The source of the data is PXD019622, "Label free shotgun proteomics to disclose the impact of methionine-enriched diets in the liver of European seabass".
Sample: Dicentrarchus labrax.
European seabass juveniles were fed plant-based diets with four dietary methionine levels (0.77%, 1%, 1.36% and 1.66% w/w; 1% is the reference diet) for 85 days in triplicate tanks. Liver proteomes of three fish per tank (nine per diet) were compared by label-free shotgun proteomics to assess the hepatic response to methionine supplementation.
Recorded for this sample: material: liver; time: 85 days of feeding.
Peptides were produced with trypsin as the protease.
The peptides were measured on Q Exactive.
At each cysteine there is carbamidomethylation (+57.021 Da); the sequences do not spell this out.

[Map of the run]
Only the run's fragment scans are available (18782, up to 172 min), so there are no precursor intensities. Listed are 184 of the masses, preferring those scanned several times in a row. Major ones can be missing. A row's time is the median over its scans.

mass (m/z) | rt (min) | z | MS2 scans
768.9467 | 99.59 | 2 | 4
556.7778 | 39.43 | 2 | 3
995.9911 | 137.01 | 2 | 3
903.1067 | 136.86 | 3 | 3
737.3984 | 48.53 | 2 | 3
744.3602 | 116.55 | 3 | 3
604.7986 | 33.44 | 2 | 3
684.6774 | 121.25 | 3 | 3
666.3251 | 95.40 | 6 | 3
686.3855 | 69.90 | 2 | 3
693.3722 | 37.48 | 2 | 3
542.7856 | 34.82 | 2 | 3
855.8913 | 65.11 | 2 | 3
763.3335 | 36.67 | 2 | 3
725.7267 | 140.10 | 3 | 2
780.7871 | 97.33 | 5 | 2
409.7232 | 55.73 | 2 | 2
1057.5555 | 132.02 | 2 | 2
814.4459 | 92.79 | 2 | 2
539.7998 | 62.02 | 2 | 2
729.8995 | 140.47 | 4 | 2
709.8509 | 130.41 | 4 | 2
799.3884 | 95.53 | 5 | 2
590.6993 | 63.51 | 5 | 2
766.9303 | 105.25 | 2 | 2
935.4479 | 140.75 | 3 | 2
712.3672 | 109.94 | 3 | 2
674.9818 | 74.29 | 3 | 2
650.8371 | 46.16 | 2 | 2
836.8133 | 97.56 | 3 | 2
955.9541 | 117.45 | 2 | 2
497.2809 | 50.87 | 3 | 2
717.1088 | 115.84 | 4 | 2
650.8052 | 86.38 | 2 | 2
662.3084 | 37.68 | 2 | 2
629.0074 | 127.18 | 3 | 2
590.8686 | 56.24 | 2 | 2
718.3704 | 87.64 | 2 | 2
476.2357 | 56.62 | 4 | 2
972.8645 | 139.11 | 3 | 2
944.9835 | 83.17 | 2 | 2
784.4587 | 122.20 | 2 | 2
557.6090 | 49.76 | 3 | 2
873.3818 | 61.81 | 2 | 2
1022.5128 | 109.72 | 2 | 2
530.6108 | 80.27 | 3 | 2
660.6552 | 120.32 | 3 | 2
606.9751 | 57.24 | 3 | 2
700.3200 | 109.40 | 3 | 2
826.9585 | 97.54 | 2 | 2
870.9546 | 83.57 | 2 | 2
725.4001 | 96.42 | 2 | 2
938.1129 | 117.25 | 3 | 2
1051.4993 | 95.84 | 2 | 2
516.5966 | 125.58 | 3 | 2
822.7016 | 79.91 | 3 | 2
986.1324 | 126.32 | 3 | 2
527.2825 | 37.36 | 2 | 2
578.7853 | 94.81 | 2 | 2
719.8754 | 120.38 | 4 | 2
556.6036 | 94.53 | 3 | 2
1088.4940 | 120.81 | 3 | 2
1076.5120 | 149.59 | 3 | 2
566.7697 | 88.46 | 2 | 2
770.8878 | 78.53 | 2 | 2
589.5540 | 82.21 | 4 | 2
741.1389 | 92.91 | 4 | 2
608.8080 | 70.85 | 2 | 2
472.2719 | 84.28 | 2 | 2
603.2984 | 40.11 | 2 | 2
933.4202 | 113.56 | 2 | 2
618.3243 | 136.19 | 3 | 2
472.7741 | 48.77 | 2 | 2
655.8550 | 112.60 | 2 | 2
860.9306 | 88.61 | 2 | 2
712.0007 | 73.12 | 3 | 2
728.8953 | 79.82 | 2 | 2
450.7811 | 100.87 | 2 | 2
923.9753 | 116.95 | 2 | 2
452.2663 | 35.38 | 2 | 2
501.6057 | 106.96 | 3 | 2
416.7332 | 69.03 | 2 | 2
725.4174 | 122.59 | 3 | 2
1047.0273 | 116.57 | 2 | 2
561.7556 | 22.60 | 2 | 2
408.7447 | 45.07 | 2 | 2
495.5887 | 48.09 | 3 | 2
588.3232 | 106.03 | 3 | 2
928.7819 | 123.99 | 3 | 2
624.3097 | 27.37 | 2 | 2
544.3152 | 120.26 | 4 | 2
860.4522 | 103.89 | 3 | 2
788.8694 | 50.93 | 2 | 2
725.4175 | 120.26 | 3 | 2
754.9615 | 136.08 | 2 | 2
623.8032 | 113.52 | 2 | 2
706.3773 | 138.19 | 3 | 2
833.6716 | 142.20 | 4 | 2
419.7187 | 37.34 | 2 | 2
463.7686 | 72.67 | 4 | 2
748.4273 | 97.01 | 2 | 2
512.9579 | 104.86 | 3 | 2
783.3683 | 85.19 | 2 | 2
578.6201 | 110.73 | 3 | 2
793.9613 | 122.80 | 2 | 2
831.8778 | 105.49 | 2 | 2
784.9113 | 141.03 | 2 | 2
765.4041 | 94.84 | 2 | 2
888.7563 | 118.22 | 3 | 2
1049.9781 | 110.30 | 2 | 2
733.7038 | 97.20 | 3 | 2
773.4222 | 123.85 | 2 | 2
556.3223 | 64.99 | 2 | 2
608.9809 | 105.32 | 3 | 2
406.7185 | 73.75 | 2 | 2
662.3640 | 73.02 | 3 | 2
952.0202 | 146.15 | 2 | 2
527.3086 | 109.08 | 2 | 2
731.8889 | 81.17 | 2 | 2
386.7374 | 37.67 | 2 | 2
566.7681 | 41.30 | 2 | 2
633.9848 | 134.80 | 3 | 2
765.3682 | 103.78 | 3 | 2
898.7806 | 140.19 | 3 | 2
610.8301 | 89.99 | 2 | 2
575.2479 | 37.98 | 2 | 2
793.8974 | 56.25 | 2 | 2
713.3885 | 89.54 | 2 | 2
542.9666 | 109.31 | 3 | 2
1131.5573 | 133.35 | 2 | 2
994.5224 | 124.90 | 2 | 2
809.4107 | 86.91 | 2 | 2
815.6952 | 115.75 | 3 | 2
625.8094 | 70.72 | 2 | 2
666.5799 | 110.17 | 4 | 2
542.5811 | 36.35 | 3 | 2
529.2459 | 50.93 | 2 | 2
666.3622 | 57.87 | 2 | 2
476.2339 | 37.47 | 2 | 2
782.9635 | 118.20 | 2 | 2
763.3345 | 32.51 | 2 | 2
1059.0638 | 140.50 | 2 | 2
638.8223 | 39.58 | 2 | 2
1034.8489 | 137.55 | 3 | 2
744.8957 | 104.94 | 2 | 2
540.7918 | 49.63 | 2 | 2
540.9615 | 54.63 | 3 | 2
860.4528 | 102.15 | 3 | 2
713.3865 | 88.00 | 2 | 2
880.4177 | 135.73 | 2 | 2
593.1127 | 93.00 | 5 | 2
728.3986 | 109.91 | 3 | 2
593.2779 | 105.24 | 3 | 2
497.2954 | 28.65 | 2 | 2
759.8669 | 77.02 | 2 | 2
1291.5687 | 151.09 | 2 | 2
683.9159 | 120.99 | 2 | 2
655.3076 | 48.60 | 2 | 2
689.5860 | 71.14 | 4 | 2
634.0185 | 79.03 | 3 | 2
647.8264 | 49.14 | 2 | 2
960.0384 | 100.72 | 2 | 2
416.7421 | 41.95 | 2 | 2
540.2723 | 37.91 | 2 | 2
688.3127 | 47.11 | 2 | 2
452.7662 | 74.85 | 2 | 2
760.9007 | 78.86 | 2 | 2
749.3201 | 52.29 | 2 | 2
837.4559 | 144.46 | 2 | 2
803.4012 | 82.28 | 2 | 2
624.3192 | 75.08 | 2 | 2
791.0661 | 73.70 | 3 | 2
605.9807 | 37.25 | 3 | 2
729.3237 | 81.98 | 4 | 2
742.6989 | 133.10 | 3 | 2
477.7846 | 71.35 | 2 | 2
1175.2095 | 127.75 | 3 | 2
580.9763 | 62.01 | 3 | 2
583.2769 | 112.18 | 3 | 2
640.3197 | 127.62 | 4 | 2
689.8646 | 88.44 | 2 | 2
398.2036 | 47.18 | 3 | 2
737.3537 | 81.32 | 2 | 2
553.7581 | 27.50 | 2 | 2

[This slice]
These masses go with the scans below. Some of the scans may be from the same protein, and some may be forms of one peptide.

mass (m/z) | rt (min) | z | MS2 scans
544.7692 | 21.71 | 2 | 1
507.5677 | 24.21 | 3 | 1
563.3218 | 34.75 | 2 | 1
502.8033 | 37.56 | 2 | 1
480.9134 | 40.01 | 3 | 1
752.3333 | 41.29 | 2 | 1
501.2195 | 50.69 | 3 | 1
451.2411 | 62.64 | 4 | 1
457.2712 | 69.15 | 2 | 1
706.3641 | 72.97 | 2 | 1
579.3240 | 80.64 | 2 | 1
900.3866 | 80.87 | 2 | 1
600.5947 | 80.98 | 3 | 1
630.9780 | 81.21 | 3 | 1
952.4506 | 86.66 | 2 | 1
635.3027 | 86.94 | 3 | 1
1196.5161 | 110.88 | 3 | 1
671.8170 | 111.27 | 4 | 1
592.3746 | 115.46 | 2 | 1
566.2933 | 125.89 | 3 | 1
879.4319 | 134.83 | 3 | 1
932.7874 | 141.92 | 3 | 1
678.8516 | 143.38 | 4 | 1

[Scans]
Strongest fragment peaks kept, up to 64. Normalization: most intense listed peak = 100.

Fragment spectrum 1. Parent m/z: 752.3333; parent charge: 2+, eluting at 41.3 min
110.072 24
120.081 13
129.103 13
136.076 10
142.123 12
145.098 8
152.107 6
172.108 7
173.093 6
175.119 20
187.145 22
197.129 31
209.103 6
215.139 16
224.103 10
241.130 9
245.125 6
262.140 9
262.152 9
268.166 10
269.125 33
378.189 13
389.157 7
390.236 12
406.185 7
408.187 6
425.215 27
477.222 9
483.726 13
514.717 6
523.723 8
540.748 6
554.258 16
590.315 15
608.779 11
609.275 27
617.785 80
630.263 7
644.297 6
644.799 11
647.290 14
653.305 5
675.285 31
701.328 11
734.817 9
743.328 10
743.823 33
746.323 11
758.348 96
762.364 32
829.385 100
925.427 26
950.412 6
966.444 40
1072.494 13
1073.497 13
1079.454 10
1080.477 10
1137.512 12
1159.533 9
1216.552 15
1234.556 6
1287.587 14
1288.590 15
Peptide call: [Gln->pyro-Glu]-QSAPGNHAGFEYSR
ID confidence: 0.99
From: Cystathionine gamma-lyase (cth, A0A8P4GIV2)
Ion assignments:
m/z 110.072: Imm-H
m/z 120.081: Imm-F
m/z 136.076: Imm-Y
m/z 175.119: y_1
m/z 209.103: int(HA)
m/z 245.125: y_2-NH3
m/z 262.152: y_2
m/z 269.125: int(PGN)
m/z 406.185: int(PGNH)
m/z 408.187: y_3-NH3
m/z 425.215: y_3
m/z 477.222: int(PGNHA)
m/z 483.726: y_8^2
m/z 540.748: y_9^2
m/z 554.258: y_4
m/z 608.779: y_11-H2O^2
m/z 609.275: y_11-NH3^2
m/z 617.785: y_11^2
m/z 644.297: y_12-H2O^2
m/z 647.290: a_7
m/z 653.305: y_12^2
m/z 675.285: b_7
m/z 701.328: y_5
m/z 743.328: p-H2O^2
m/z 743.823: p-NH3^2
m/z 746.323: b_8
m/z 758.348: y_6
m/z 829.385: y_7
m/z 950.412: b_10
m/z 966.444: y_8
m/z 1079.454: b_11
m/z 1137.512: y_10
m/z 1216.552: y_11-H2O
m/z 1234.556: y_11
m/z 1287.587: y_12-H2O
m/z 1288.590: y_12-H2O 13C

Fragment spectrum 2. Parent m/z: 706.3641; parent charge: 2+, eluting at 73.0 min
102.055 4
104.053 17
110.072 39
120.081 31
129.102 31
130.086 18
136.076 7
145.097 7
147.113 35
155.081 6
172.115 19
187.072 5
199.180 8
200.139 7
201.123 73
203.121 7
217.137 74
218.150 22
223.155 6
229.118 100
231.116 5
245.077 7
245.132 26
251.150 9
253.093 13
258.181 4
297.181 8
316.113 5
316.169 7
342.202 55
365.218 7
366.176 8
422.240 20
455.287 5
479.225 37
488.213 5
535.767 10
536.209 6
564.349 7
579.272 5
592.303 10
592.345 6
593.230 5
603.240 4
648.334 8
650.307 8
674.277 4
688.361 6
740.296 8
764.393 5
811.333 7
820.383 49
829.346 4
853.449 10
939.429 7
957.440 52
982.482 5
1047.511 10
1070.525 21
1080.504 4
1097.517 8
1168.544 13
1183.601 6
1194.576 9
Peptide call: DILLHDGPEGFAK
ID confidence: 0.99
From: Pyruvate carboxylase (LOC127379184, A0A8C4HME9)
Ion assignments:
m/z 102.055: Imm-E
m/z 110.072: Imm-H
m/z 120.081: Imm-F
m/z 129.102: y_1-H2O
m/z 130.086: y_1-NH3
m/z 147.113: y_1
m/z 155.081: int(GP)
m/z 187.072: int(EG)
m/z 200.139: y_2-H2O
m/z 201.123: a_2
m/z 218.150: y_2
m/z 223.155: int(LH-CO)
m/z 229.118: b_2
m/z 251.150: int(LH)
m/z 253.093: int(HD)
m/z 342.202: b_3
m/z 365.218: y_3
m/z 366.176: int(LHD)
m/z 422.240: y_4
m/z 455.287: b_4
m/z 479.225: y_9^2
m/z 535.767: y_10^2
m/z 564.349: a_5
m/z 592.303: y_11^2
m/z 592.345: b_5
m/z 648.334: y_6
m/z 764.393: b_7
m/z 820.383: y_8
m/z 939.429: y_9-H2O
m/z 957.440: y_9
m/z 1047.511: b_10
m/z 1070.525: y_10
m/z 1183.601: y_11
m/z 1194.576: b_11

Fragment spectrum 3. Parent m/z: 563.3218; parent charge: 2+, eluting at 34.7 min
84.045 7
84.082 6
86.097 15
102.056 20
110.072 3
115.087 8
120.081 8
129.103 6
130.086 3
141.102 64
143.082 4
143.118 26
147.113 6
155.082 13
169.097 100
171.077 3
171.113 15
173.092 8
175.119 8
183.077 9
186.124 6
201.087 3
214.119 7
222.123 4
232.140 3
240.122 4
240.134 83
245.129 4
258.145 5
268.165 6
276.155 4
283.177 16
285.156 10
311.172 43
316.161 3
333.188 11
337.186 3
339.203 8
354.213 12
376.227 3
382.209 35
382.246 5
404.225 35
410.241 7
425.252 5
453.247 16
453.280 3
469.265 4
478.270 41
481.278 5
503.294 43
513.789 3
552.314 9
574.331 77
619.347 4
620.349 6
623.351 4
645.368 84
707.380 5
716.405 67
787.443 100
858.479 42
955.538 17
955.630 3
Peptide call: VAPAAAAAVATGR
ID confidence: 0.99
From: ATP synthase subunit beta (LOC127378844, A0A8C4HFH1)
Ion assignments:
m/z 115.087: int(AA-CO)
m/z 141.102: int(AP-CO)
m/z 143.082: int(AA)
m/z 143.118: a_2
m/z 155.082: int(AT-H2O)
m/z 169.097: int(AP)
m/z 171.113: b_2
m/z 173.092: int(AT)
m/z 175.119: y_1
m/z 214.119: int(AAA)
m/z 232.140: y_2
m/z 240.134: int(APA)
m/z 268.165: b_3
m/z 285.156: int(AAAA)
m/z 311.172: int(APAA)
m/z 316.161: y_3-NH3
m/z 333.188: y_3
m/z 339.203: b_4
m/z 382.209: int(PAAAA)
m/z 382.246: a_5
m/z 404.225: y_4
m/z 410.241: b_5
m/z 453.247: int(PAAAAA)
m/z 453.280: a_6
m/z 469.265: y_11-H2O^2
m/z 478.270: y_11^2
m/z 481.278: b_6
m/z 503.294: y_5
m/z 513.789: y_12^2
m/z 552.314: b_7
m/z 574.331: y_6
m/z 623.351: b_8
m/z 645.368: y_7
m/z 716.405: y_8
m/z 787.443: y_9
m/z 858.479: y_10
m/z 955.538: y_11

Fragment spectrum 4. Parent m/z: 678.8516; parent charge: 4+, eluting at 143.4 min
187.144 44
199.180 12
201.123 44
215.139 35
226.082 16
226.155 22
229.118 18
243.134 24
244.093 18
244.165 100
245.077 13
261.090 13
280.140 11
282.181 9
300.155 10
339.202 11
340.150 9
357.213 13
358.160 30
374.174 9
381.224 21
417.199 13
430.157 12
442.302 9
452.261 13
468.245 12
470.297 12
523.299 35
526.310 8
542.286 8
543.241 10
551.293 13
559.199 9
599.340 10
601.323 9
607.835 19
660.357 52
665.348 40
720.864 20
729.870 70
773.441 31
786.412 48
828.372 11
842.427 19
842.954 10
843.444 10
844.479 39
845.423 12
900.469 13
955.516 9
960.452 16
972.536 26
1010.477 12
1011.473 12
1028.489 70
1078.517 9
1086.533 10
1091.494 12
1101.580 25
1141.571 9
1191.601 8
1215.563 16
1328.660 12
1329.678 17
Peptide call: LSVGLENEADIIEDLEQALHAAHPK
ID confidence: 0.99
From: Cystathionine gamma-lyase (cth, A0A8P4GIV2)
Ion assignments:
m/z 201.123: b_2
m/z 215.139: int(LE-CO)
m/z 226.082: int(EN-H2O)
m/z 226.155: y_2-H2O
m/z 229.118: int(DI)
m/z 243.134: int(LE)
m/z 244.093: int(EN)
m/z 244.165: y_2
m/z 245.077: int(ED)
m/z 280.140: int(HAA)
m/z 282.181: b_3-H2O
m/z 300.155: int(GLE)
m/z 339.202: b_4-H2O
m/z 340.150: int(IED-H2O)
m/z 357.213: b_4
m/z 358.160: int(IED)
m/z 381.224: y_3
m/z 417.199: int(HAAH)
m/z 430.157: int(NEAD)
m/z 442.302: a_5
m/z 452.261: y_4
m/z 470.297: b_5
m/z 523.299: y_5
m/z 542.286: y_10-H2O^2
m/z 551.293: y_10^2
m/z 599.340: b_6
m/z 607.835: y_11^2
m/z 660.357: y_6
m/z 665.348: y_12^2
m/z 720.864: y_13-H2O^2
m/z 729.870: y_13^2
m/z 773.441: y_7
m/z 786.412: y_14^2
m/z 842.427: b_8
m/z 842.954: y_15^2
m/z 844.479: y_8
m/z 900.469: y_16^2
m/z 955.516: y_9-NH3
m/z 972.536: y_9
m/z 1010.477: b_10-H2O
m/z 1011.473: b_10-H2O 13C
m/z 1028.489: b_10
m/z 1101.580: y_10
m/z 1141.571: b_11

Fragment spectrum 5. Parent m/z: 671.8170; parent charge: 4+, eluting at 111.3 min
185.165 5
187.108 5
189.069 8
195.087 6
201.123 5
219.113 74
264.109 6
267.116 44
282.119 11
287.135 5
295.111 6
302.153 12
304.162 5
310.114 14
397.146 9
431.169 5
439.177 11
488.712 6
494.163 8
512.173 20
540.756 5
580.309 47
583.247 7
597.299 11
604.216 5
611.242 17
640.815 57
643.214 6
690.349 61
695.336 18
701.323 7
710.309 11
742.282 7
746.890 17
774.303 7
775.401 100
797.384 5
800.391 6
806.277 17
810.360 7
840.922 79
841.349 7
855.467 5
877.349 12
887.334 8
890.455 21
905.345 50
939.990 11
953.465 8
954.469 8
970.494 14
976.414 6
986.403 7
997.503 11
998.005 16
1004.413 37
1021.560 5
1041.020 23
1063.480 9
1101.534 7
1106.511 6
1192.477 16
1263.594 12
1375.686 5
Peptide call: YMN[Deamidated]GHSDVVMGLVSLNRDDLYER
ID confidence: 0.95
From: Cystathionine gamma-lyase (cth, A0A8P4GIV2)
Ion assignments:
m/z 187.108: int(VS)
m/z 189.069: int(MG)
m/z 195.087: int(GH)
m/z 201.123: int(SL)
m/z 264.109: int(GHS-H2O)
m/z 267.116: a_2
m/z 282.119: int(GHS)
m/z 287.135: y_2-NH3
m/z 295.111: b_2
m/z 302.153: int(MGL)
m/z 304.162: y_2
m/z 310.114: int(N[Deamidated]GH)
m/z 397.146: int(N[Deamidated]GHS)
m/z 540.756: y_8^2
m/z 580.309: y_4
m/z 597.299: y_9^2
m/z 604.216: b_5
m/z 640.815: y_10^2
m/z 690.349: y_11^2
m/z 695.336: y_5
m/z 746.890: y_12^2
m/z 775.401: y_13^2
m/z 797.384: y_21^3
m/z 806.277: b_7
m/z 810.360: y_6
m/z 840.922: y_14^2
m/z 877.349: a_8
m/z 887.334: b_8-H2O
m/z 890.455: y_15^2
m/z 905.345: b_8
m/z 939.990: y_16^2
m/z 976.414: a_9
m/z 986.403: b_9-H2O
m/z 997.503: y_17^2
m/z 998.005: y_17^2 13C
m/z 1004.413: b_9
m/z 1041.020: y_18^2
m/z 1063.480: y_8-NH3
m/z 1192.477: b_11
m/z 1263.594: y_10-NH3

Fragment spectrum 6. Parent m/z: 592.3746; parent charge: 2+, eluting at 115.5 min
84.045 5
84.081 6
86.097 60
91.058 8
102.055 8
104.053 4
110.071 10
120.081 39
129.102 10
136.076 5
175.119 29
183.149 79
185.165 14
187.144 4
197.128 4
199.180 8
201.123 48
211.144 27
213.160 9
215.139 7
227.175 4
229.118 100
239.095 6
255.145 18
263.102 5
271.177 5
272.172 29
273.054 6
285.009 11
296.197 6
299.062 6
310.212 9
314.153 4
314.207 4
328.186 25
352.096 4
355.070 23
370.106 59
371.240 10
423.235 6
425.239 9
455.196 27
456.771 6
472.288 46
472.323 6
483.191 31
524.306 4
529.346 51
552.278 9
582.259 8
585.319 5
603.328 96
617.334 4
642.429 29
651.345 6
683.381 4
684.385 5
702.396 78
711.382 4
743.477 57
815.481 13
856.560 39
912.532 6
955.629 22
Peptide call: VEVLTLGAIIR
ID confidence: 0.99
From: Aldose 1-epimerase (galm, A0A8P4G2Z2)
Ion assignments:
m/z 84.045: Imm-E-H2O
m/z 86.097: Imm-L/I
m/z 102.055: Imm-E
m/z 175.119: y_1
m/z 201.123: a_2
m/z 229.118: b_2
m/z 271.177: y_2-NH3
m/z 296.197: int(VLT-H2O)
m/z 314.207: int(VLT)
m/z 328.186: b_3
m/z 472.323: y_4
m/z 524.306: b_5-H2O
m/z 529.346: y_5
m/z 642.429: y_6
m/z 743.477: y_7
m/z 856.560: y_8
m/z 955.629: y_9

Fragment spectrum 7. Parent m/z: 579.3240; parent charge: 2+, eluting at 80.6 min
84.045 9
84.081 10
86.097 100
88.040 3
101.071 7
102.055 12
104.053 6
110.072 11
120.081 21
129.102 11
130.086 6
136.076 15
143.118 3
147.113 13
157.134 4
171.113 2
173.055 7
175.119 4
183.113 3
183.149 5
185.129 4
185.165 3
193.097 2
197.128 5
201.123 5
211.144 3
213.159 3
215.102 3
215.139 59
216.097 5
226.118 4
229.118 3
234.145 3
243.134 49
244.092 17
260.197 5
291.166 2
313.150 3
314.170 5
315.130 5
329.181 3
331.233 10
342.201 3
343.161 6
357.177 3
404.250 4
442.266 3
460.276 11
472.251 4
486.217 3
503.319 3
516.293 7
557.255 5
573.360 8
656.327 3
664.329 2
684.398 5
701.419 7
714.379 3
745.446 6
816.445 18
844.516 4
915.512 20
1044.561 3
Peptide call: LEVDQIEALK
ID confidence: 0.99
From: Methionine--tRNA ligase, cytoplasmic (mars1, A0A8C4E8Q1)
Ion assignments:
m/z 84.045: Imm-E-H2O
m/z 84.081: Imm-K-NH3
m/z 86.097: Imm-L/I
m/z 88.040: Imm-D
m/z 101.071: Imm-Q
m/z 102.055: Imm-E
m/z 129.102: y_1-H2O
m/z 130.086: y_1-NH3
m/z 147.113: y_1
m/z 157.134: int(AL-CO)
m/z 185.129: int(AL)
m/z 201.123: int(EV-CO)
m/z 215.102: int(VD)
m/z 215.139: a_2
m/z 229.118: int(EV)
m/z 243.134: b_2
m/z 260.197: y_2
m/z 314.170: int(IEA)
m/z 331.233: y_3
m/z 342.201: b_3
m/z 343.161: int(VDQ)
m/z 357.177: int(DQI)
m/z 442.266: y_4-H2O
m/z 460.276: y_4
m/z 486.217: int(DQIE)
m/z 573.360: y_5
m/z 684.398: y_6-NH3
m/z 701.419: y_6
m/z 816.445: y_7
m/z 915.512: y_8
m/z 1044.561: y_9
Likely also present: DGAAVEIVGLSK [z=2] - b_2 173.055, y_2 234.145, b_3 244.092, b_4 315.130, y_4 404.250, y_5 503.319, b_7 656.327, y_7 745.446, y_8 844.516

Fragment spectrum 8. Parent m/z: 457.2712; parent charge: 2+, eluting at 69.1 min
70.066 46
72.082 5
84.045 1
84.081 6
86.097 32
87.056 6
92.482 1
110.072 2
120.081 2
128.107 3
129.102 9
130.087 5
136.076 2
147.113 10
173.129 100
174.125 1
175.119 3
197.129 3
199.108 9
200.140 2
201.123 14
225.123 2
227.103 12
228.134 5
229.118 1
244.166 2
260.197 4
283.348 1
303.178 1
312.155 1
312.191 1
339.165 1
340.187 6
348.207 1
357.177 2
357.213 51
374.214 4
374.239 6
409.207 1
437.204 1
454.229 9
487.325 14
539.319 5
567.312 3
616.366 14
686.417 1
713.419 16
Peptide call: SLPELNLK
ID confidence: 0.99
From: Pyruvate carboxylase (LOC127379184, A0A8C4HME9)
Ion assignments:
m/z 70.066: Imm-P
m/z 84.045: Imm-E-H2O
m/z 84.081: Imm-K-NH3
m/z 86.097: Imm-L/I
m/z 87.056: Imm-N
m/z 129.102: y_1-H2O
m/z 130.087: y_1-NH3
m/z 147.113: y_1
m/z 173.129: a_2
m/z 199.108: int(PE-CO)
m/z 200.140: int(LN-CO)
m/z 201.123: b_2
m/z 227.103: int(PE)
m/z 228.134: int(LN)
m/z 244.166: y_4^2
m/z 260.197: y_2
m/z 339.165: int(ELN-H2O)
m/z 340.187: int(LPE)
m/z 348.207: y_6-H2O^2
m/z 357.177: int(ELN)
m/z 357.213: y_6^2
m/z 374.239: y_3
m/z 409.207: b_4-H2O
m/z 454.229: int(PELN)
m/z 487.325: y_4
m/z 567.312: int(PELNL)
m/z 616.366: y_5
m/z 713.419: y_6

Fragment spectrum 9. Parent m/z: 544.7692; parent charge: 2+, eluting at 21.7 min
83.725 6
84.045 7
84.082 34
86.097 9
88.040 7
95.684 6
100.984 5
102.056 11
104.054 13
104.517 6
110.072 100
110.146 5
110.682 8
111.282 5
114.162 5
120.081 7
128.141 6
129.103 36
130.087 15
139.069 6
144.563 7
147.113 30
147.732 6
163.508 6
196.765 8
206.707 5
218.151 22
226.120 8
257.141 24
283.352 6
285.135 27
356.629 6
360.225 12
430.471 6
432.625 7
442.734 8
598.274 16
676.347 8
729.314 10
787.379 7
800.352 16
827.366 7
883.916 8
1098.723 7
Peptide call: HFQNAMAAAK
ID confidence: 0.99
From: Cystathionine gamma-lyase (cth, A0A8P4GIV2)
Ion assignments:
m/z 84.045: Imm-Q-NH3
m/z 84.082: Imm-K-NH3
m/z 104.054: Imm-M
m/z 110.072: Imm-H
m/z 120.081: Imm-F
m/z 129.103: y_1-H2O
m/z 130.087: y_1-NH3
m/z 147.113: y_1
m/z 218.151: y_2
m/z 257.141: a_2
m/z 285.135: b_2
m/z 360.225: y_4
m/z 598.274: b_5
m/z 676.347: y_7
m/z 729.314: b_6
m/z 787.379: y_8-NH3
m/z 800.352: b_7

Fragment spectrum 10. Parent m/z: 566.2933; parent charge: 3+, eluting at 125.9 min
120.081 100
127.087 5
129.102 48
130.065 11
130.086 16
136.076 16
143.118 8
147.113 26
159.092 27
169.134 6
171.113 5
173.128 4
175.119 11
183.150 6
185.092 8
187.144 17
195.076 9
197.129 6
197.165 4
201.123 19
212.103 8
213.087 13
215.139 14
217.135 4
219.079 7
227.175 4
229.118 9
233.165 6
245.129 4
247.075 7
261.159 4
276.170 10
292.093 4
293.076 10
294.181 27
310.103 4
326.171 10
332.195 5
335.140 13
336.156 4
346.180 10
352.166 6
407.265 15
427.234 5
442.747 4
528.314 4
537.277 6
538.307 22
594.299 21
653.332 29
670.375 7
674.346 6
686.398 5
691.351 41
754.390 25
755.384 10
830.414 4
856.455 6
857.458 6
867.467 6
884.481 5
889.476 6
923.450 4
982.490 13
Peptide call: unassigned
Seems to contain ions of: KLDLEAWFPGSGAFR [z=3] - y_1 175.119, y_5 537.277, y_6 594.299, b_6 670.375, y_7 691.351, b_7 856.455

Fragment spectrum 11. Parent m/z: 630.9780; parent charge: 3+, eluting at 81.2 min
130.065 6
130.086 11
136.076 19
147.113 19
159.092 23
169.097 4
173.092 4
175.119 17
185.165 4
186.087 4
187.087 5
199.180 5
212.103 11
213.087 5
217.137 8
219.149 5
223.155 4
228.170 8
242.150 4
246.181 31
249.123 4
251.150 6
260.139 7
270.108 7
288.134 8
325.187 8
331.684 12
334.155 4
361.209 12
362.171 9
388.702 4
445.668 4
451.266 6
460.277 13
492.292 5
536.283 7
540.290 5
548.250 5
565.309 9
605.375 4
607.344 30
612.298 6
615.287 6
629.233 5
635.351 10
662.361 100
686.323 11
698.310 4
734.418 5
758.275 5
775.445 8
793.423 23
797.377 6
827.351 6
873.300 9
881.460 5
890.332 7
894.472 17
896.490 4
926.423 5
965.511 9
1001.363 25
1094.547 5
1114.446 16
Peptide call: VKDGPN[Deamidated]GQEATWFVDVK
ID confidence: 0.99
From: Sterol carrier protein 2b (scp2b, A0A8C4E3E0)
Ion assignments:
m/z 130.086: y_1-NH3
m/z 147.113: y_1
m/z 159.092: Imm-W
m/z 228.170: b_2
m/z 246.181: y_2
m/z 270.108: int(DGP)
m/z 325.187: b_3-H2O
m/z 361.209: y_3
m/z 362.171: int(FVD)
m/z 388.702: y_6-NH3^2
m/z 460.277: y_4
m/z 548.250: int(WFVD)
m/z 607.344: y_5
m/z 612.298: b_6
m/z 793.423: y_6
m/z 797.377: b_8
m/z 894.472: y_7
m/z 926.423: b_9
m/z 965.511: y_8
m/z 1094.547: y_9

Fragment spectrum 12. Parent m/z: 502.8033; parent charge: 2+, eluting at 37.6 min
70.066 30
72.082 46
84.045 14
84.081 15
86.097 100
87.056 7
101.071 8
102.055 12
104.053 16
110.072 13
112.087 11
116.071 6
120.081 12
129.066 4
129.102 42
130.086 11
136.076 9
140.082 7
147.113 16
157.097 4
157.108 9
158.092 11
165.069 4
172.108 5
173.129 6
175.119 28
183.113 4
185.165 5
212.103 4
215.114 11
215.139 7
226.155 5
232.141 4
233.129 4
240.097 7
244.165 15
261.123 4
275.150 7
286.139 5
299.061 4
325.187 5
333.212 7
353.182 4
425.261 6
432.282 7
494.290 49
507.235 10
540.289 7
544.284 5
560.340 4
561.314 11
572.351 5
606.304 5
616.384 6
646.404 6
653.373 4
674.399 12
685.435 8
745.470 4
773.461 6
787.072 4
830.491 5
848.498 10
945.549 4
Peptide call: RYLGALVGR
ID confidence: 0.99
From: Aldose 1-epimerase (galm, A0A8P4G2Z2)
Ion assignments:
m/z 72.082: Imm-V
m/z 86.097: Imm-L/I
m/z 101.071: int(GA-CO)
m/z 112.087: Imm-R-NH3
m/z 129.066: int(GA)
m/z 129.102: int(VG-CO)
m/z 136.076: Imm-Y
m/z 157.097: int(VG)
m/z 157.108: y_1-H2O
m/z 158.092: y_1-NH3
m/z 175.119: y_1
m/z 215.114: y_2-NH3
m/z 232.141: y_2
m/z 494.290: p-NH3^2
m/z 544.284: b_5-NH3
m/z 561.314: b_5
m/z 572.351: y_6
m/z 646.404: a_6
m/z 674.399: b_6
m/z 685.435: y_7
m/z 745.470: a_7
m/z 773.461: b_7
m/z 830.491: b_8
m/z 848.498: y_8

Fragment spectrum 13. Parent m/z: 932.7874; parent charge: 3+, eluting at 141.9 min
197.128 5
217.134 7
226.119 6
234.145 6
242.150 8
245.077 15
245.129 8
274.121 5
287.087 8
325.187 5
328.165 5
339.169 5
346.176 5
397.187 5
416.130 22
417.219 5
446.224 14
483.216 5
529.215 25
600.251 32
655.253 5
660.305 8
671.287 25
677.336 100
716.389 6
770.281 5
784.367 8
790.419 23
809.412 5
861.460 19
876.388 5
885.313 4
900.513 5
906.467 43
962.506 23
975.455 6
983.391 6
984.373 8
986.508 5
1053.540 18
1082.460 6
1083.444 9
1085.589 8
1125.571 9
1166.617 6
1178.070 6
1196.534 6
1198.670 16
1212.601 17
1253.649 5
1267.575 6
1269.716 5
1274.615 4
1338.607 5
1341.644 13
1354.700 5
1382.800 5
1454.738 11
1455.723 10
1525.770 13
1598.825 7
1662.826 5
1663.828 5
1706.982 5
Peptide call: VAANSGFDVLCHALESYTALPYNQR
ID confidence: 0.99
From: Hydroxyacid-oxoacid transhydrogenase, mitochondrial (adhfe1, A0A8P4GFW0)
Ion assignments:
m/z 242.150: b_3
m/z 339.169: y_5^2
m/z 417.219: y_3
m/z 483.216: b_6-NH3
m/z 660.305: y_5-NH3
m/z 677.336: y_5
m/z 784.367: b_15-NH3^2
m/z 790.419: y_6
m/z 861.460: y_7
m/z 962.506: y_8
m/z 1125.571: y_9
m/z 1212.601: y_10
m/z 1341.644: y_11
m/z 1454.738: y_12
m/z 1525.770: y_13
m/z 1662.826: y_14
m/z 1663.828: y_14 13C

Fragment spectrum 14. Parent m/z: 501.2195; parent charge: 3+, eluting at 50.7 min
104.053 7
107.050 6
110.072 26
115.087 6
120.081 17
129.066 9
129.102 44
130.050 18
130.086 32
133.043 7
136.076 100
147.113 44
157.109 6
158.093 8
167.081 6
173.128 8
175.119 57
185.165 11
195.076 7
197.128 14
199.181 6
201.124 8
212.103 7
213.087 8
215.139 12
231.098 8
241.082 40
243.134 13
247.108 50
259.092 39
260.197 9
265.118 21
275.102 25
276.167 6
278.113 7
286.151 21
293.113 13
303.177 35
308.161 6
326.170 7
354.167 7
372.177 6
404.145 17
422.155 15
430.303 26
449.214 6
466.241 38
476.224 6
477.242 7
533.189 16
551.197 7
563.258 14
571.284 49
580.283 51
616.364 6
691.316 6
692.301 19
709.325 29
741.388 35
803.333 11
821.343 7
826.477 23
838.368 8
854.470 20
Peptide call: EYEELEENYQR
ID confidence: 0.99
From: Pyruvate carboxylase (LOC127379184, A0A8C4HME9)
Ion assignments:
m/z 136.076: Imm-Y
m/z 157.109: y_1-H2O
m/z 158.093: y_1-NH3
m/z 175.119: y_1
m/z 215.139: int(EL-CO)
m/z 231.098: int(EE-CO)
m/z 241.082: int(EE-H2O)
m/z 243.134: int(EL)
m/z 259.092: int(EE)
m/z 265.118: a_2
m/z 275.102: b_2-H2O
m/z 278.113: int(NY)
m/z 286.151: y_2-NH3
m/z 293.113: b_2
m/z 303.177: y_2
m/z 354.167: int(EEL-H2O)
m/z 372.177: int(EEL)
m/z 404.145: b_3-H2O
m/z 422.155: b_3
m/z 449.214: y_3-NH3
m/z 466.241: y_3
m/z 533.189: b_4-H2O
m/z 551.197: b_4
m/z 563.258: y_4-NH3
m/z 580.283: y_4
m/z 691.316: y_5-H2O
m/z 692.301: y_5-NH3
m/z 709.325: y_5
m/z 821.343: y_6-NH3
m/z 838.368: y_6

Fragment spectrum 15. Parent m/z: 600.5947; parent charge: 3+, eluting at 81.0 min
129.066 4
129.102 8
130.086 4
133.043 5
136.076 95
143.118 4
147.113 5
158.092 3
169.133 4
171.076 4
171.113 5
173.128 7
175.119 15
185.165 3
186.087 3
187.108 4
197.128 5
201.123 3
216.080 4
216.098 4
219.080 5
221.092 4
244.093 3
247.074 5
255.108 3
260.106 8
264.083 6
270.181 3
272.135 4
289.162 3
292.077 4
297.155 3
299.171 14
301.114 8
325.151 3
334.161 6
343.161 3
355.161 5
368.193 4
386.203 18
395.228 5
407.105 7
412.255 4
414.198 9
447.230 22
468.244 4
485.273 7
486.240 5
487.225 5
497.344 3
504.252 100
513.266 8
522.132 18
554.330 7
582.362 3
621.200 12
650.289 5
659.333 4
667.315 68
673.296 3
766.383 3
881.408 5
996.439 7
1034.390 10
Peptide call: AGDGIVCMDDVYGGTNR
ID confidence: 0.99
From: Cystathionine gamma-lyase (cth, A0A8P4GIV2)
Ion assignments:
m/z 129.066: b_2
m/z 133.043: Imm-C(cam)
m/z 136.076: Imm-Y
m/z 143.118: int(GI-CO)
m/z 158.092: y_1-NH3
m/z 171.113: int(GI)
m/z 175.119: y_1
m/z 216.098: a_3
m/z 219.080: int(MD-CO)
m/z 221.092: int(YG)
m/z 244.093: b_3
m/z 247.074: int(MD)
m/z 260.106: int(VC)
m/z 264.083: int(CM-CO)
m/z 270.181: int(GIV)
m/z 272.135: y_2-NH3
m/z 289.162: y_2
m/z 292.077: int(CM)
m/z 301.114: b_4
m/z 334.161: y_6^2
m/z 343.161: int(GDGI)
m/z 386.203: a_5
m/z 407.105: int(CMD)
m/z 414.198: b_5
m/z 447.230: y_4
m/z 485.273: a_6
m/z 486.240: y_5-H2O
m/z 487.225: y_5-NH3
m/z 504.252: y_5
m/z 513.266: b_6
m/z 522.132: int(CMDD)
m/z 650.289: y_6-NH3
m/z 667.315: y_6
m/z 673.296: b_7
m/z 766.383: y_7
m/z 881.408: y_8
m/z 996.439: y_9
m/z 1034.390: b_10

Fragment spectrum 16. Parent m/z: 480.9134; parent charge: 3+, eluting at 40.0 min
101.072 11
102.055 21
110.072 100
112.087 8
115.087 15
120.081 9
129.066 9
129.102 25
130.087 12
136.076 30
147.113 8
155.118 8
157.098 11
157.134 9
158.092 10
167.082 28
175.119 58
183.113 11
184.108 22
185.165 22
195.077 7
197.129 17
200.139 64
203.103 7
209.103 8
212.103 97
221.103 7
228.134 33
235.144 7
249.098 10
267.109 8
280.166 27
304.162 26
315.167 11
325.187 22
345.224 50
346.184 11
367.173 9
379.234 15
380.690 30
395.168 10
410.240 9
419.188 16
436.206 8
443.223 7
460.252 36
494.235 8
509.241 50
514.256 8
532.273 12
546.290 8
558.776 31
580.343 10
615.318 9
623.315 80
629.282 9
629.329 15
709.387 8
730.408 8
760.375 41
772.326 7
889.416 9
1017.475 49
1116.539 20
Peptide call: PNIVGAEHYDVAR
ID confidence: 0.99
From: ATP synthase subunit beta (LOC127378844, A0A8C4HFH1)
Ion assignments:
m/z 101.072: int(GA-CO)
m/z 102.055: Imm-E
m/z 110.072: Imm-H
m/z 112.087: Imm-R-NH3
m/z 129.066: int(GA)
m/z 129.102: int(VG-CO)
m/z 136.076: Imm-Y
m/z 157.098: int(VG)
m/z 158.092: y_1-NH3
m/z 175.119: y_1
m/z 184.108: a_2
m/z 195.077: b_2-NH3
m/z 200.139: int(NI-CO)
m/z 212.103: b_2
m/z 228.134: int(NI)
m/z 249.098: int(EH-H2O)
m/z 267.109: int(EH)
m/z 325.187: b_3
m/z 345.224: y_3
m/z 380.690: y_6^2
m/z 395.168: int(GAEH)
m/z 436.206: y_7-H2O^2
m/z 443.223: y_4-NH3
m/z 460.252: y_4
m/z 509.241: y_9^2
m/z 558.776: y_10^2
m/z 615.318: y_11^2
m/z 623.315: y_5
m/z 760.375: y_6
m/z 889.416: y_7
m/z 1017.475: y_9
m/z 1116.539: y_10

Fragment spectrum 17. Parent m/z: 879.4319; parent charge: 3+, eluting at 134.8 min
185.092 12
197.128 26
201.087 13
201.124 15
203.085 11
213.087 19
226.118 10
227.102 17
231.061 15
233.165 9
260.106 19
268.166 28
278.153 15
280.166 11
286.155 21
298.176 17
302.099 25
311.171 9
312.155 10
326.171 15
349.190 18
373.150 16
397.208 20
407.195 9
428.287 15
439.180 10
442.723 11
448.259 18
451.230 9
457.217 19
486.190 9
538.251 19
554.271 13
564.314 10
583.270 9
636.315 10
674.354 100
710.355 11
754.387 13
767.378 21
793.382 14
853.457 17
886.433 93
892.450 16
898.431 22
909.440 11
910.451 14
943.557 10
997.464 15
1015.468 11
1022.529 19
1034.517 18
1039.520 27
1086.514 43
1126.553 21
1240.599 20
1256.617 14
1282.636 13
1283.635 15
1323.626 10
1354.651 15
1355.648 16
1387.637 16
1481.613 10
Peptide call: VWGNPVTVEWADPVAEPDPEVMAK
ID confidence: 0.99
From: RRM domain-containing protein (LOC127357946, A0A8C4DVD7)
Ion assignments:
m/z 201.124: y_2-NH3
m/z 268.166: int(PVA)
m/z 280.166: int(PVT-H2O)
m/z 286.155: b_2
m/z 298.176: int(PVT)
m/z 311.171: int(NPV)
m/z 312.155: int(DPV)
m/z 326.171: int(PEV)
m/z 349.190: y_3
m/z 373.150: int(WAD)
m/z 397.208: int(PVAE)
m/z 439.180: int(EPDP)
m/z 448.259: y_4
m/z 457.217: b_4
m/z 538.251: int(PDPEV)
m/z 554.271: b_5
m/z 636.315: b_6-NH3
m/z 674.354: y_6
m/z 754.387: b_7
m/z 853.457: b_8
m/z 886.433: y_8
m/z 997.464: y_9-H2O
m/z 1015.468: y_9
m/z 1086.514: y_10
m/z 1282.636: y_12
m/z 1283.635: y_12 13C
m/z 1354.651: b_12
m/z 1355.648: b_12 13C

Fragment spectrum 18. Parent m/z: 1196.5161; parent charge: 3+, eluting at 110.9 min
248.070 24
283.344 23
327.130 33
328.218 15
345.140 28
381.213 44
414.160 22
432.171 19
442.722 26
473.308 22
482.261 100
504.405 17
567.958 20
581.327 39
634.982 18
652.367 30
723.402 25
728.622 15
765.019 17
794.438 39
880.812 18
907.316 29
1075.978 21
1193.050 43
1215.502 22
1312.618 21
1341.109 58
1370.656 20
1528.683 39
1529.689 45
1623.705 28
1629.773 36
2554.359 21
Peptide call: DTQSCNSNPAEGEEGERVVSEEEMEAAAVTFSK
ID confidence: 0.90
From: Methionine--tRNA ligase, cytoplasmic (mars1, A0A8C4E8Q1)
Ion assignments:
m/z 248.070: int(SC)
m/z 327.130: b_3-H2O
m/z 345.140: b_3
m/z 381.213: y_3
m/z 414.160: b_4-H2O
m/z 432.171: b_4
m/z 482.261: y_4
m/z 581.327: y_5
m/z 652.367: y_6
m/z 723.402: y_7
m/z 794.438: y_8
m/z 907.316: b_8
m/z 1312.618: y_12
m/z 1341.109: y_25^2
m/z 1528.683: y_14
m/z 1529.689: y_14 13C

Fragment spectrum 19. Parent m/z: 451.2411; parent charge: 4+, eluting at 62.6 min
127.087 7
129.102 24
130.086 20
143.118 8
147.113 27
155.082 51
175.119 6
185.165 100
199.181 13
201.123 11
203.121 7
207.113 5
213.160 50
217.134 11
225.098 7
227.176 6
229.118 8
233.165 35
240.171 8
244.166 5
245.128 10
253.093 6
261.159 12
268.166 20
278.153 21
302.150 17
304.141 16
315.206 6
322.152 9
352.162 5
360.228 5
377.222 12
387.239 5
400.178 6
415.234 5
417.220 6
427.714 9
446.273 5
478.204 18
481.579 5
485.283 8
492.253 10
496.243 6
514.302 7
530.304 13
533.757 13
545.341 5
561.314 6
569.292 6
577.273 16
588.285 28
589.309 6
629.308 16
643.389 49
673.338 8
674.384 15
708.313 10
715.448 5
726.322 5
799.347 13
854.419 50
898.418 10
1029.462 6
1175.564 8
Peptide call: VIFPGLPSHPQHDVMK
ID confidence: 0.99
From: Cystathionine gamma-lyase (cth, A0A8P4GIV2)
Ion assignments:
m/z 127.087: int(PG-CO)
m/z 129.102: y_1-H2O
m/z 130.086: y_1-NH3
m/z 147.113: y_1
m/z 155.082: int(PG)
m/z 185.165: a_2
m/z 213.160: b_2
m/z 217.134: int(FP-CO)
m/z 225.098: int(SH)
m/z 233.165: int(IF-CO)
m/z 245.128: int(FP)
m/z 253.093: int(HD)
m/z 261.159: int(IF)
m/z 268.166: int(PGL)
m/z 278.153: y_2
m/z 302.150: int(FPG)
m/z 304.141: int(PSH-H2O)
m/z 322.152: int(PSH)
m/z 352.162: int(HDV)
m/z 360.228: b_3
m/z 377.222: y_3
m/z 415.234: int(IFPG)
m/z 427.714: y_7^2
m/z 478.204: int(PQHD)
m/z 481.579: y_13^3
m/z 492.253: y_4
m/z 496.243: y_8^2
m/z 514.302: b_5
m/z 577.273: int(PQHDV)
m/z 588.285: y_10^2
m/z 589.309: int(PGLPSH)
m/z 629.308: y_5
m/z 673.338: y_12^2
m/z 708.313: int(PQHDVM)
m/z 854.419: y_7
m/z 1175.564: y_10

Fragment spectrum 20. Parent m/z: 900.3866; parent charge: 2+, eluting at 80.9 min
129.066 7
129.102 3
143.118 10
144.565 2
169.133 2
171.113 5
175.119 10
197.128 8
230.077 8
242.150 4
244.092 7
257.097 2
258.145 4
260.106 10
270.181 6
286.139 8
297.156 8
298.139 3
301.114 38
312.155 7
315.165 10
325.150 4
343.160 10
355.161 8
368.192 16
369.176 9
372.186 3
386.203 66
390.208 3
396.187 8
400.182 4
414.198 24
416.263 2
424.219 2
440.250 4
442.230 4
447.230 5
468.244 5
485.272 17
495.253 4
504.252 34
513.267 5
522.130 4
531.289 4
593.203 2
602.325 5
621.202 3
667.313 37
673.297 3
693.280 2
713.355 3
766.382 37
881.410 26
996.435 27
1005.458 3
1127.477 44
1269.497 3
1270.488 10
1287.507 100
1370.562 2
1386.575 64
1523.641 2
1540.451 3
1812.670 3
The same neutral mass as scan 15, in a different charge state and at about the same time. Recurring here: that scan's b_7, y_1, y_4, y_5, y_6, y_7, y_8 and y_9.
Peptide call: AGDGIVCMDDVYGGTNR
ID confidence: 0.99
From: Cystathionine gamma-lyase (cth, A0A8P4GIV2)
Ion assignments:
m/z 129.066: b_2
m/z 143.118: int(GI-CO)
m/z 171.113: int(GI)
m/z 175.119: y_1
m/z 230.077: int(GDG)
m/z 244.092: b_3
m/z 260.106: int(VC)
m/z 270.181: int(GIV)
m/z 286.139: int(DGI)
m/z 301.114: b_4
m/z 343.160: int(GDGI)
m/z 386.203: a_5
m/z 390.208: y_3
m/z 396.187: b_5-H2O
m/z 414.198: b_5
m/z 447.230: y_4
m/z 485.272: a_6
m/z 495.253: b_6-H2O
m/z 504.252: y_5
m/z 513.267: b_6
m/z 522.130: int(CMDD)
m/z 667.313: y_6
m/z 673.297: b_7
m/z 766.382: y_7
m/z 881.410: y_8
m/z 996.435: y_9
m/z 1127.477: y_10
m/z 1269.497: y_11-H2O
m/z 1270.488: y_11-NH3
m/z 1287.507: y_11
m/z 1386.575: y_12

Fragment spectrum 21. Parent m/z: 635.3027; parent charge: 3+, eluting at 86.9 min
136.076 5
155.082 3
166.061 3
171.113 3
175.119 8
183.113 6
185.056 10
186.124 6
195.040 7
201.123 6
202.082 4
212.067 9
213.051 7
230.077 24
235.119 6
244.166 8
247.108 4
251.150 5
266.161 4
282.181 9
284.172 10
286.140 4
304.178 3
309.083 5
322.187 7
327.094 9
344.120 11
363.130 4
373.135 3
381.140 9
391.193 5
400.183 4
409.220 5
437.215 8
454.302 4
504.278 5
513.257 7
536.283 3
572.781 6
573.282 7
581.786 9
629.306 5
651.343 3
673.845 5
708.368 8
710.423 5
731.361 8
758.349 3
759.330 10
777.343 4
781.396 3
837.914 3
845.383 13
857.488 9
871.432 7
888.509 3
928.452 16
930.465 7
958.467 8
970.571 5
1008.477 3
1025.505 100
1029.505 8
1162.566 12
Peptide call: DNNVDAIHPGYGFLSER
ID confidence: 0.99
From: Pyruvate carboxylase (LOC127379184, A0A8C4HME9)
Ion assignments:
m/z 136.076: Imm-Y
m/z 155.082: int(PG)
m/z 175.119: y_1
m/z 183.113: int(LS-H2O)
m/z 201.123: int(LS)
m/z 202.082: a_2
m/z 212.067: b_2-H2O
m/z 213.051: b_2-NH3
m/z 230.077: b_2
m/z 235.119: int(HP)
m/z 251.150: int(IH)
m/z 286.140: int(VDA)
m/z 322.187: int(AIH)
m/z 327.094: b_3-NH3
m/z 344.120: b_3
m/z 391.193: y_3
m/z 400.183: int(NVDA)
m/z 437.215: int(DAIH)
m/z 504.278: y_4
m/z 513.257: y_9^2
m/z 572.781: y_10-H2O^2
m/z 573.282: y_10-H2O^2 13C
m/z 581.786: y_10^2
m/z 651.343: y_5
m/z 673.845: y_12^2
m/z 708.368: y_6
m/z 731.361: y_13^2
m/z 837.914: y_15^2
m/z 871.432: y_7
m/z 928.452: y_8
m/z 1008.477: y_9-NH3
m/z 1025.505: y_9
m/z 1162.566: y_10

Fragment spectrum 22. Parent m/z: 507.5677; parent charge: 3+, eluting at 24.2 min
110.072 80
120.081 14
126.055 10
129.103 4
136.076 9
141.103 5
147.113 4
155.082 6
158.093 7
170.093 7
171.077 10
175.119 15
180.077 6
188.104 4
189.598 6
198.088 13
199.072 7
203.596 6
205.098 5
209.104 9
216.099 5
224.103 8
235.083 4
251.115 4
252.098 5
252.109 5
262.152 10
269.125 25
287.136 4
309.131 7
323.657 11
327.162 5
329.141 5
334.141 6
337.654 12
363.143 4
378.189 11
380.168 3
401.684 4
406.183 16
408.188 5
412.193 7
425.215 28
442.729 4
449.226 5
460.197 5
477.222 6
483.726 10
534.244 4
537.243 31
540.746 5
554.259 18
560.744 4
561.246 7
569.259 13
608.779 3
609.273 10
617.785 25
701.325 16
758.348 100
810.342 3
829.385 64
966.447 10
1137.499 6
Relative to scan 1, the neutral mass is about 17.03 Da heavier. Recurring here: scan 1's y_4, y_5, y_6, y_7, y_8, y_8^2, y_9^2 and y_11^2.
Peptide call: QSAPGNHAGFEYSR
ID confidence: 0.99
From: Cystathionine gamma-lyase (cth, A0A8P4GIV2)
Ion assignments:
m/z 110.072: Imm-H
m/z 120.081: Imm-F
m/z 136.076: Imm-Y
m/z 155.082: int(PG)
m/z 158.093: y_1-NH3
m/z 175.119: y_1
m/z 188.104: a_2
m/z 198.088: b_2-H2O
m/z 199.072: b_2-NH3
m/z 205.098: int(GF)
m/z 209.104: int(HA)
m/z 216.099: b_2
m/z 252.109: int(NH)
m/z 262.152: y_2
m/z 269.125: b_3-H2O
m/z 287.136: b_3
m/z 309.131: int(GNH)
m/z 334.141: int(GFE)
m/z 337.654: b_7-H2O^2
m/z 380.168: int(GNHA)
m/z 401.684: b_9-H2O^2
m/z 406.183: int(PGNH)
m/z 408.188: y_3-NH3
m/z 412.193: y_11^3
m/z 425.215: y_3
m/z 477.222: int(PGNHA)
m/z 483.726: y_8^2
m/z 534.244: int(PGNHAG)
m/z 537.243: b_6-H2O
m/z 540.746: y_9^2
m/z 554.259: y_4
m/z 560.744: y_10-NH3^2
m/z 569.259: y_10^2
m/z 608.779: y_11-H2O^2
m/z 609.273: y_11-NH3^2
m/z 617.785: y_11^2
m/z 701.325: y_5
m/z 758.348: y_6
m/z 829.385: y_7
m/z 966.447: y_8

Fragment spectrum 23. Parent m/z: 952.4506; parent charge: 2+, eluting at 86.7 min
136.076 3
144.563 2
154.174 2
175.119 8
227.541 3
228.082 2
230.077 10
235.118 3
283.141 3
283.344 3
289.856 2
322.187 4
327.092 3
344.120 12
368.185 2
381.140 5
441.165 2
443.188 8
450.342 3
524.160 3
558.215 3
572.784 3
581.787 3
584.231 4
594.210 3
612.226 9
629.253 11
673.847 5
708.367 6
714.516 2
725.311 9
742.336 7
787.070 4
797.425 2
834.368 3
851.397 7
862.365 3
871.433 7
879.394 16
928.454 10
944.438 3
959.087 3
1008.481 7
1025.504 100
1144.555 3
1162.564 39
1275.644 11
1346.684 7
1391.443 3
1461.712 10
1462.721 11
The same neutral mass as scan 21, at another charge and at about the same time. The peaks in common include that scan's y_1, y_6, y_7, y_8, y_9, y_10, y_10^2 and y_12^2.
Peptide call: DNNVDAIHPGYGFLSER
ID confidence: 0.99
From: Pyruvate carboxylase (LOC127379184, A0A8C4HME9)
Ion assignments:
m/z 136.076: Imm-Y
m/z 175.119: y_1
m/z 230.077: b_2
m/z 235.118: int(HP)
m/z 322.187: int(AIH)
m/z 327.092: b_3-NH3
m/z 344.120: b_3
m/z 443.188: b_4
m/z 558.215: b_5
m/z 572.784: y_10-H2O^2
m/z 581.787: y_10^2
m/z 612.226: b_6-NH3
m/z 629.253: b_6
m/z 673.847: y_12^2
m/z 708.367: y_6
m/z 725.311: b_7-NH3
m/z 742.336: b_7
m/z 851.397: a_8
m/z 862.365: b_8-NH3
m/z 871.433: y_7
m/z 879.394: b_8
m/z 928.454: y_8
m/z 1008.481: y_9-NH3
m/z 1025.504: y_9
m/z 1144.555: y_10-H2O
m/z 1162.564: y_10
m/z 1275.644: y_11
m/z 1346.684: y_12
m/z 1461.712: y_13
m/z 1462.721: y_13 13C

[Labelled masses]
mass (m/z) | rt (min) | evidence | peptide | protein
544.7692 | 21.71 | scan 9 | HFQNAMAAAK | cth
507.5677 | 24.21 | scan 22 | QSAPGNHAGFEYSR | cth
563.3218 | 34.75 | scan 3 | VAPAAAAAVATGR | ATP synthase subunit beta (A0A8C4HFH1)
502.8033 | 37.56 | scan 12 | RYLGALVGR | galm
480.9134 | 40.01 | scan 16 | PNIVGAEHYDVAR | ATP synthase subunit beta (A0A8C4HFH1)
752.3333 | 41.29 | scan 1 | [Gln->pyro-Glu]-QSAPGNHAGFEYSR | cth
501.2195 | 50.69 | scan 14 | EYEELEENYQR | Pyruvate carboxylase (A0A8C4HME9)
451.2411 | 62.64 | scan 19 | VIFPGLPSHPQHDVMK | cth
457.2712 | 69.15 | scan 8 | SLPELNLK | Pyruvate carboxylase (A0A8C4HME9)
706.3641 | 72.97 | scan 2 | DILLHDGPEGFAK | Pyruvate carboxylase (A0A8C4HME9)
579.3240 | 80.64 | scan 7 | LEVDQIEALK | mars1
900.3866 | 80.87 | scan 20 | AGDGIVCMDDVYGGTNR | cth
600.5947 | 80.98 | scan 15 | AGDGIVCMDDVYGGTNR | cth
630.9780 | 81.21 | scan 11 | VKDGPN[Deamidated]GQEATWFVDVK | scp2b
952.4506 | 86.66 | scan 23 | DNNVDAIHPGYGFLSER | Pyruvate carboxylase (A0A8C4HME9)
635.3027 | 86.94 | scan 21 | DNNVDAIHPGYGFLSER | Pyruvate carboxylase (A0A8C4HME9)
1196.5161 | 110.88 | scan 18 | DTQSCNSNPAEGEEGERVVSEEEMEAAAVTFSK | mars1
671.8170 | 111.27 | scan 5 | YMN[Deamidated]GHSDVVMGLVSLNRDDLYER | cth
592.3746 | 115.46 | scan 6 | VEVLTLGAIIR | galm
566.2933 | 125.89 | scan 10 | not assigned | -
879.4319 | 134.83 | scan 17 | VWGNPVTVEWADPVAEPDPEVMAK | RRM domain-containing protein (A0A8C4DVD7)
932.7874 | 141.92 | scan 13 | VAANSGFDVLCHALESYTALPYNQR | adhfe1
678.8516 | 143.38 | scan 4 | LSVGLENEADIIEDLEQALHAAHPK | cth

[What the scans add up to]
- Scans 1, 4, 5, 9, 15, 19, 20 and 22: 6 peptides of Cystathionine gamma-lyase (cth, A0A8P4GIV2). These scans cover residues 55-68, 109-125, 220-242, 276-285, 296-311 and 383-407 of its 409 residues.
- Scans 2, 8, 14, 21 and 23: 4 peptides of Pyruvate carboxylase (LOC127379184, A0A8C4HME9). These scans cover residues 126-142, 227-237, 374-381 and 561-573 of its 1197 residues.
- Scans 3 and 16: 2 peptides of ATP synthase subunit beta (LOC127378844, A0A8C4HFH1). These scans cover residues 41-53 and 401-413 of its 519 residues.
- Scans 6 and 12: 2 peptides of Aldose 1-epimerase (galm, A0A8P4G2Z2). These scans cover residues 30-40 and 69-77 of its 344 residues.
- Scans 7 and 18: 2 peptides of Methionine--tRNA ligase, cytoplasmic (mars1, A0A8C4E8Q1). These scans cover residues 213-245 and 811-820 of its 927 residues.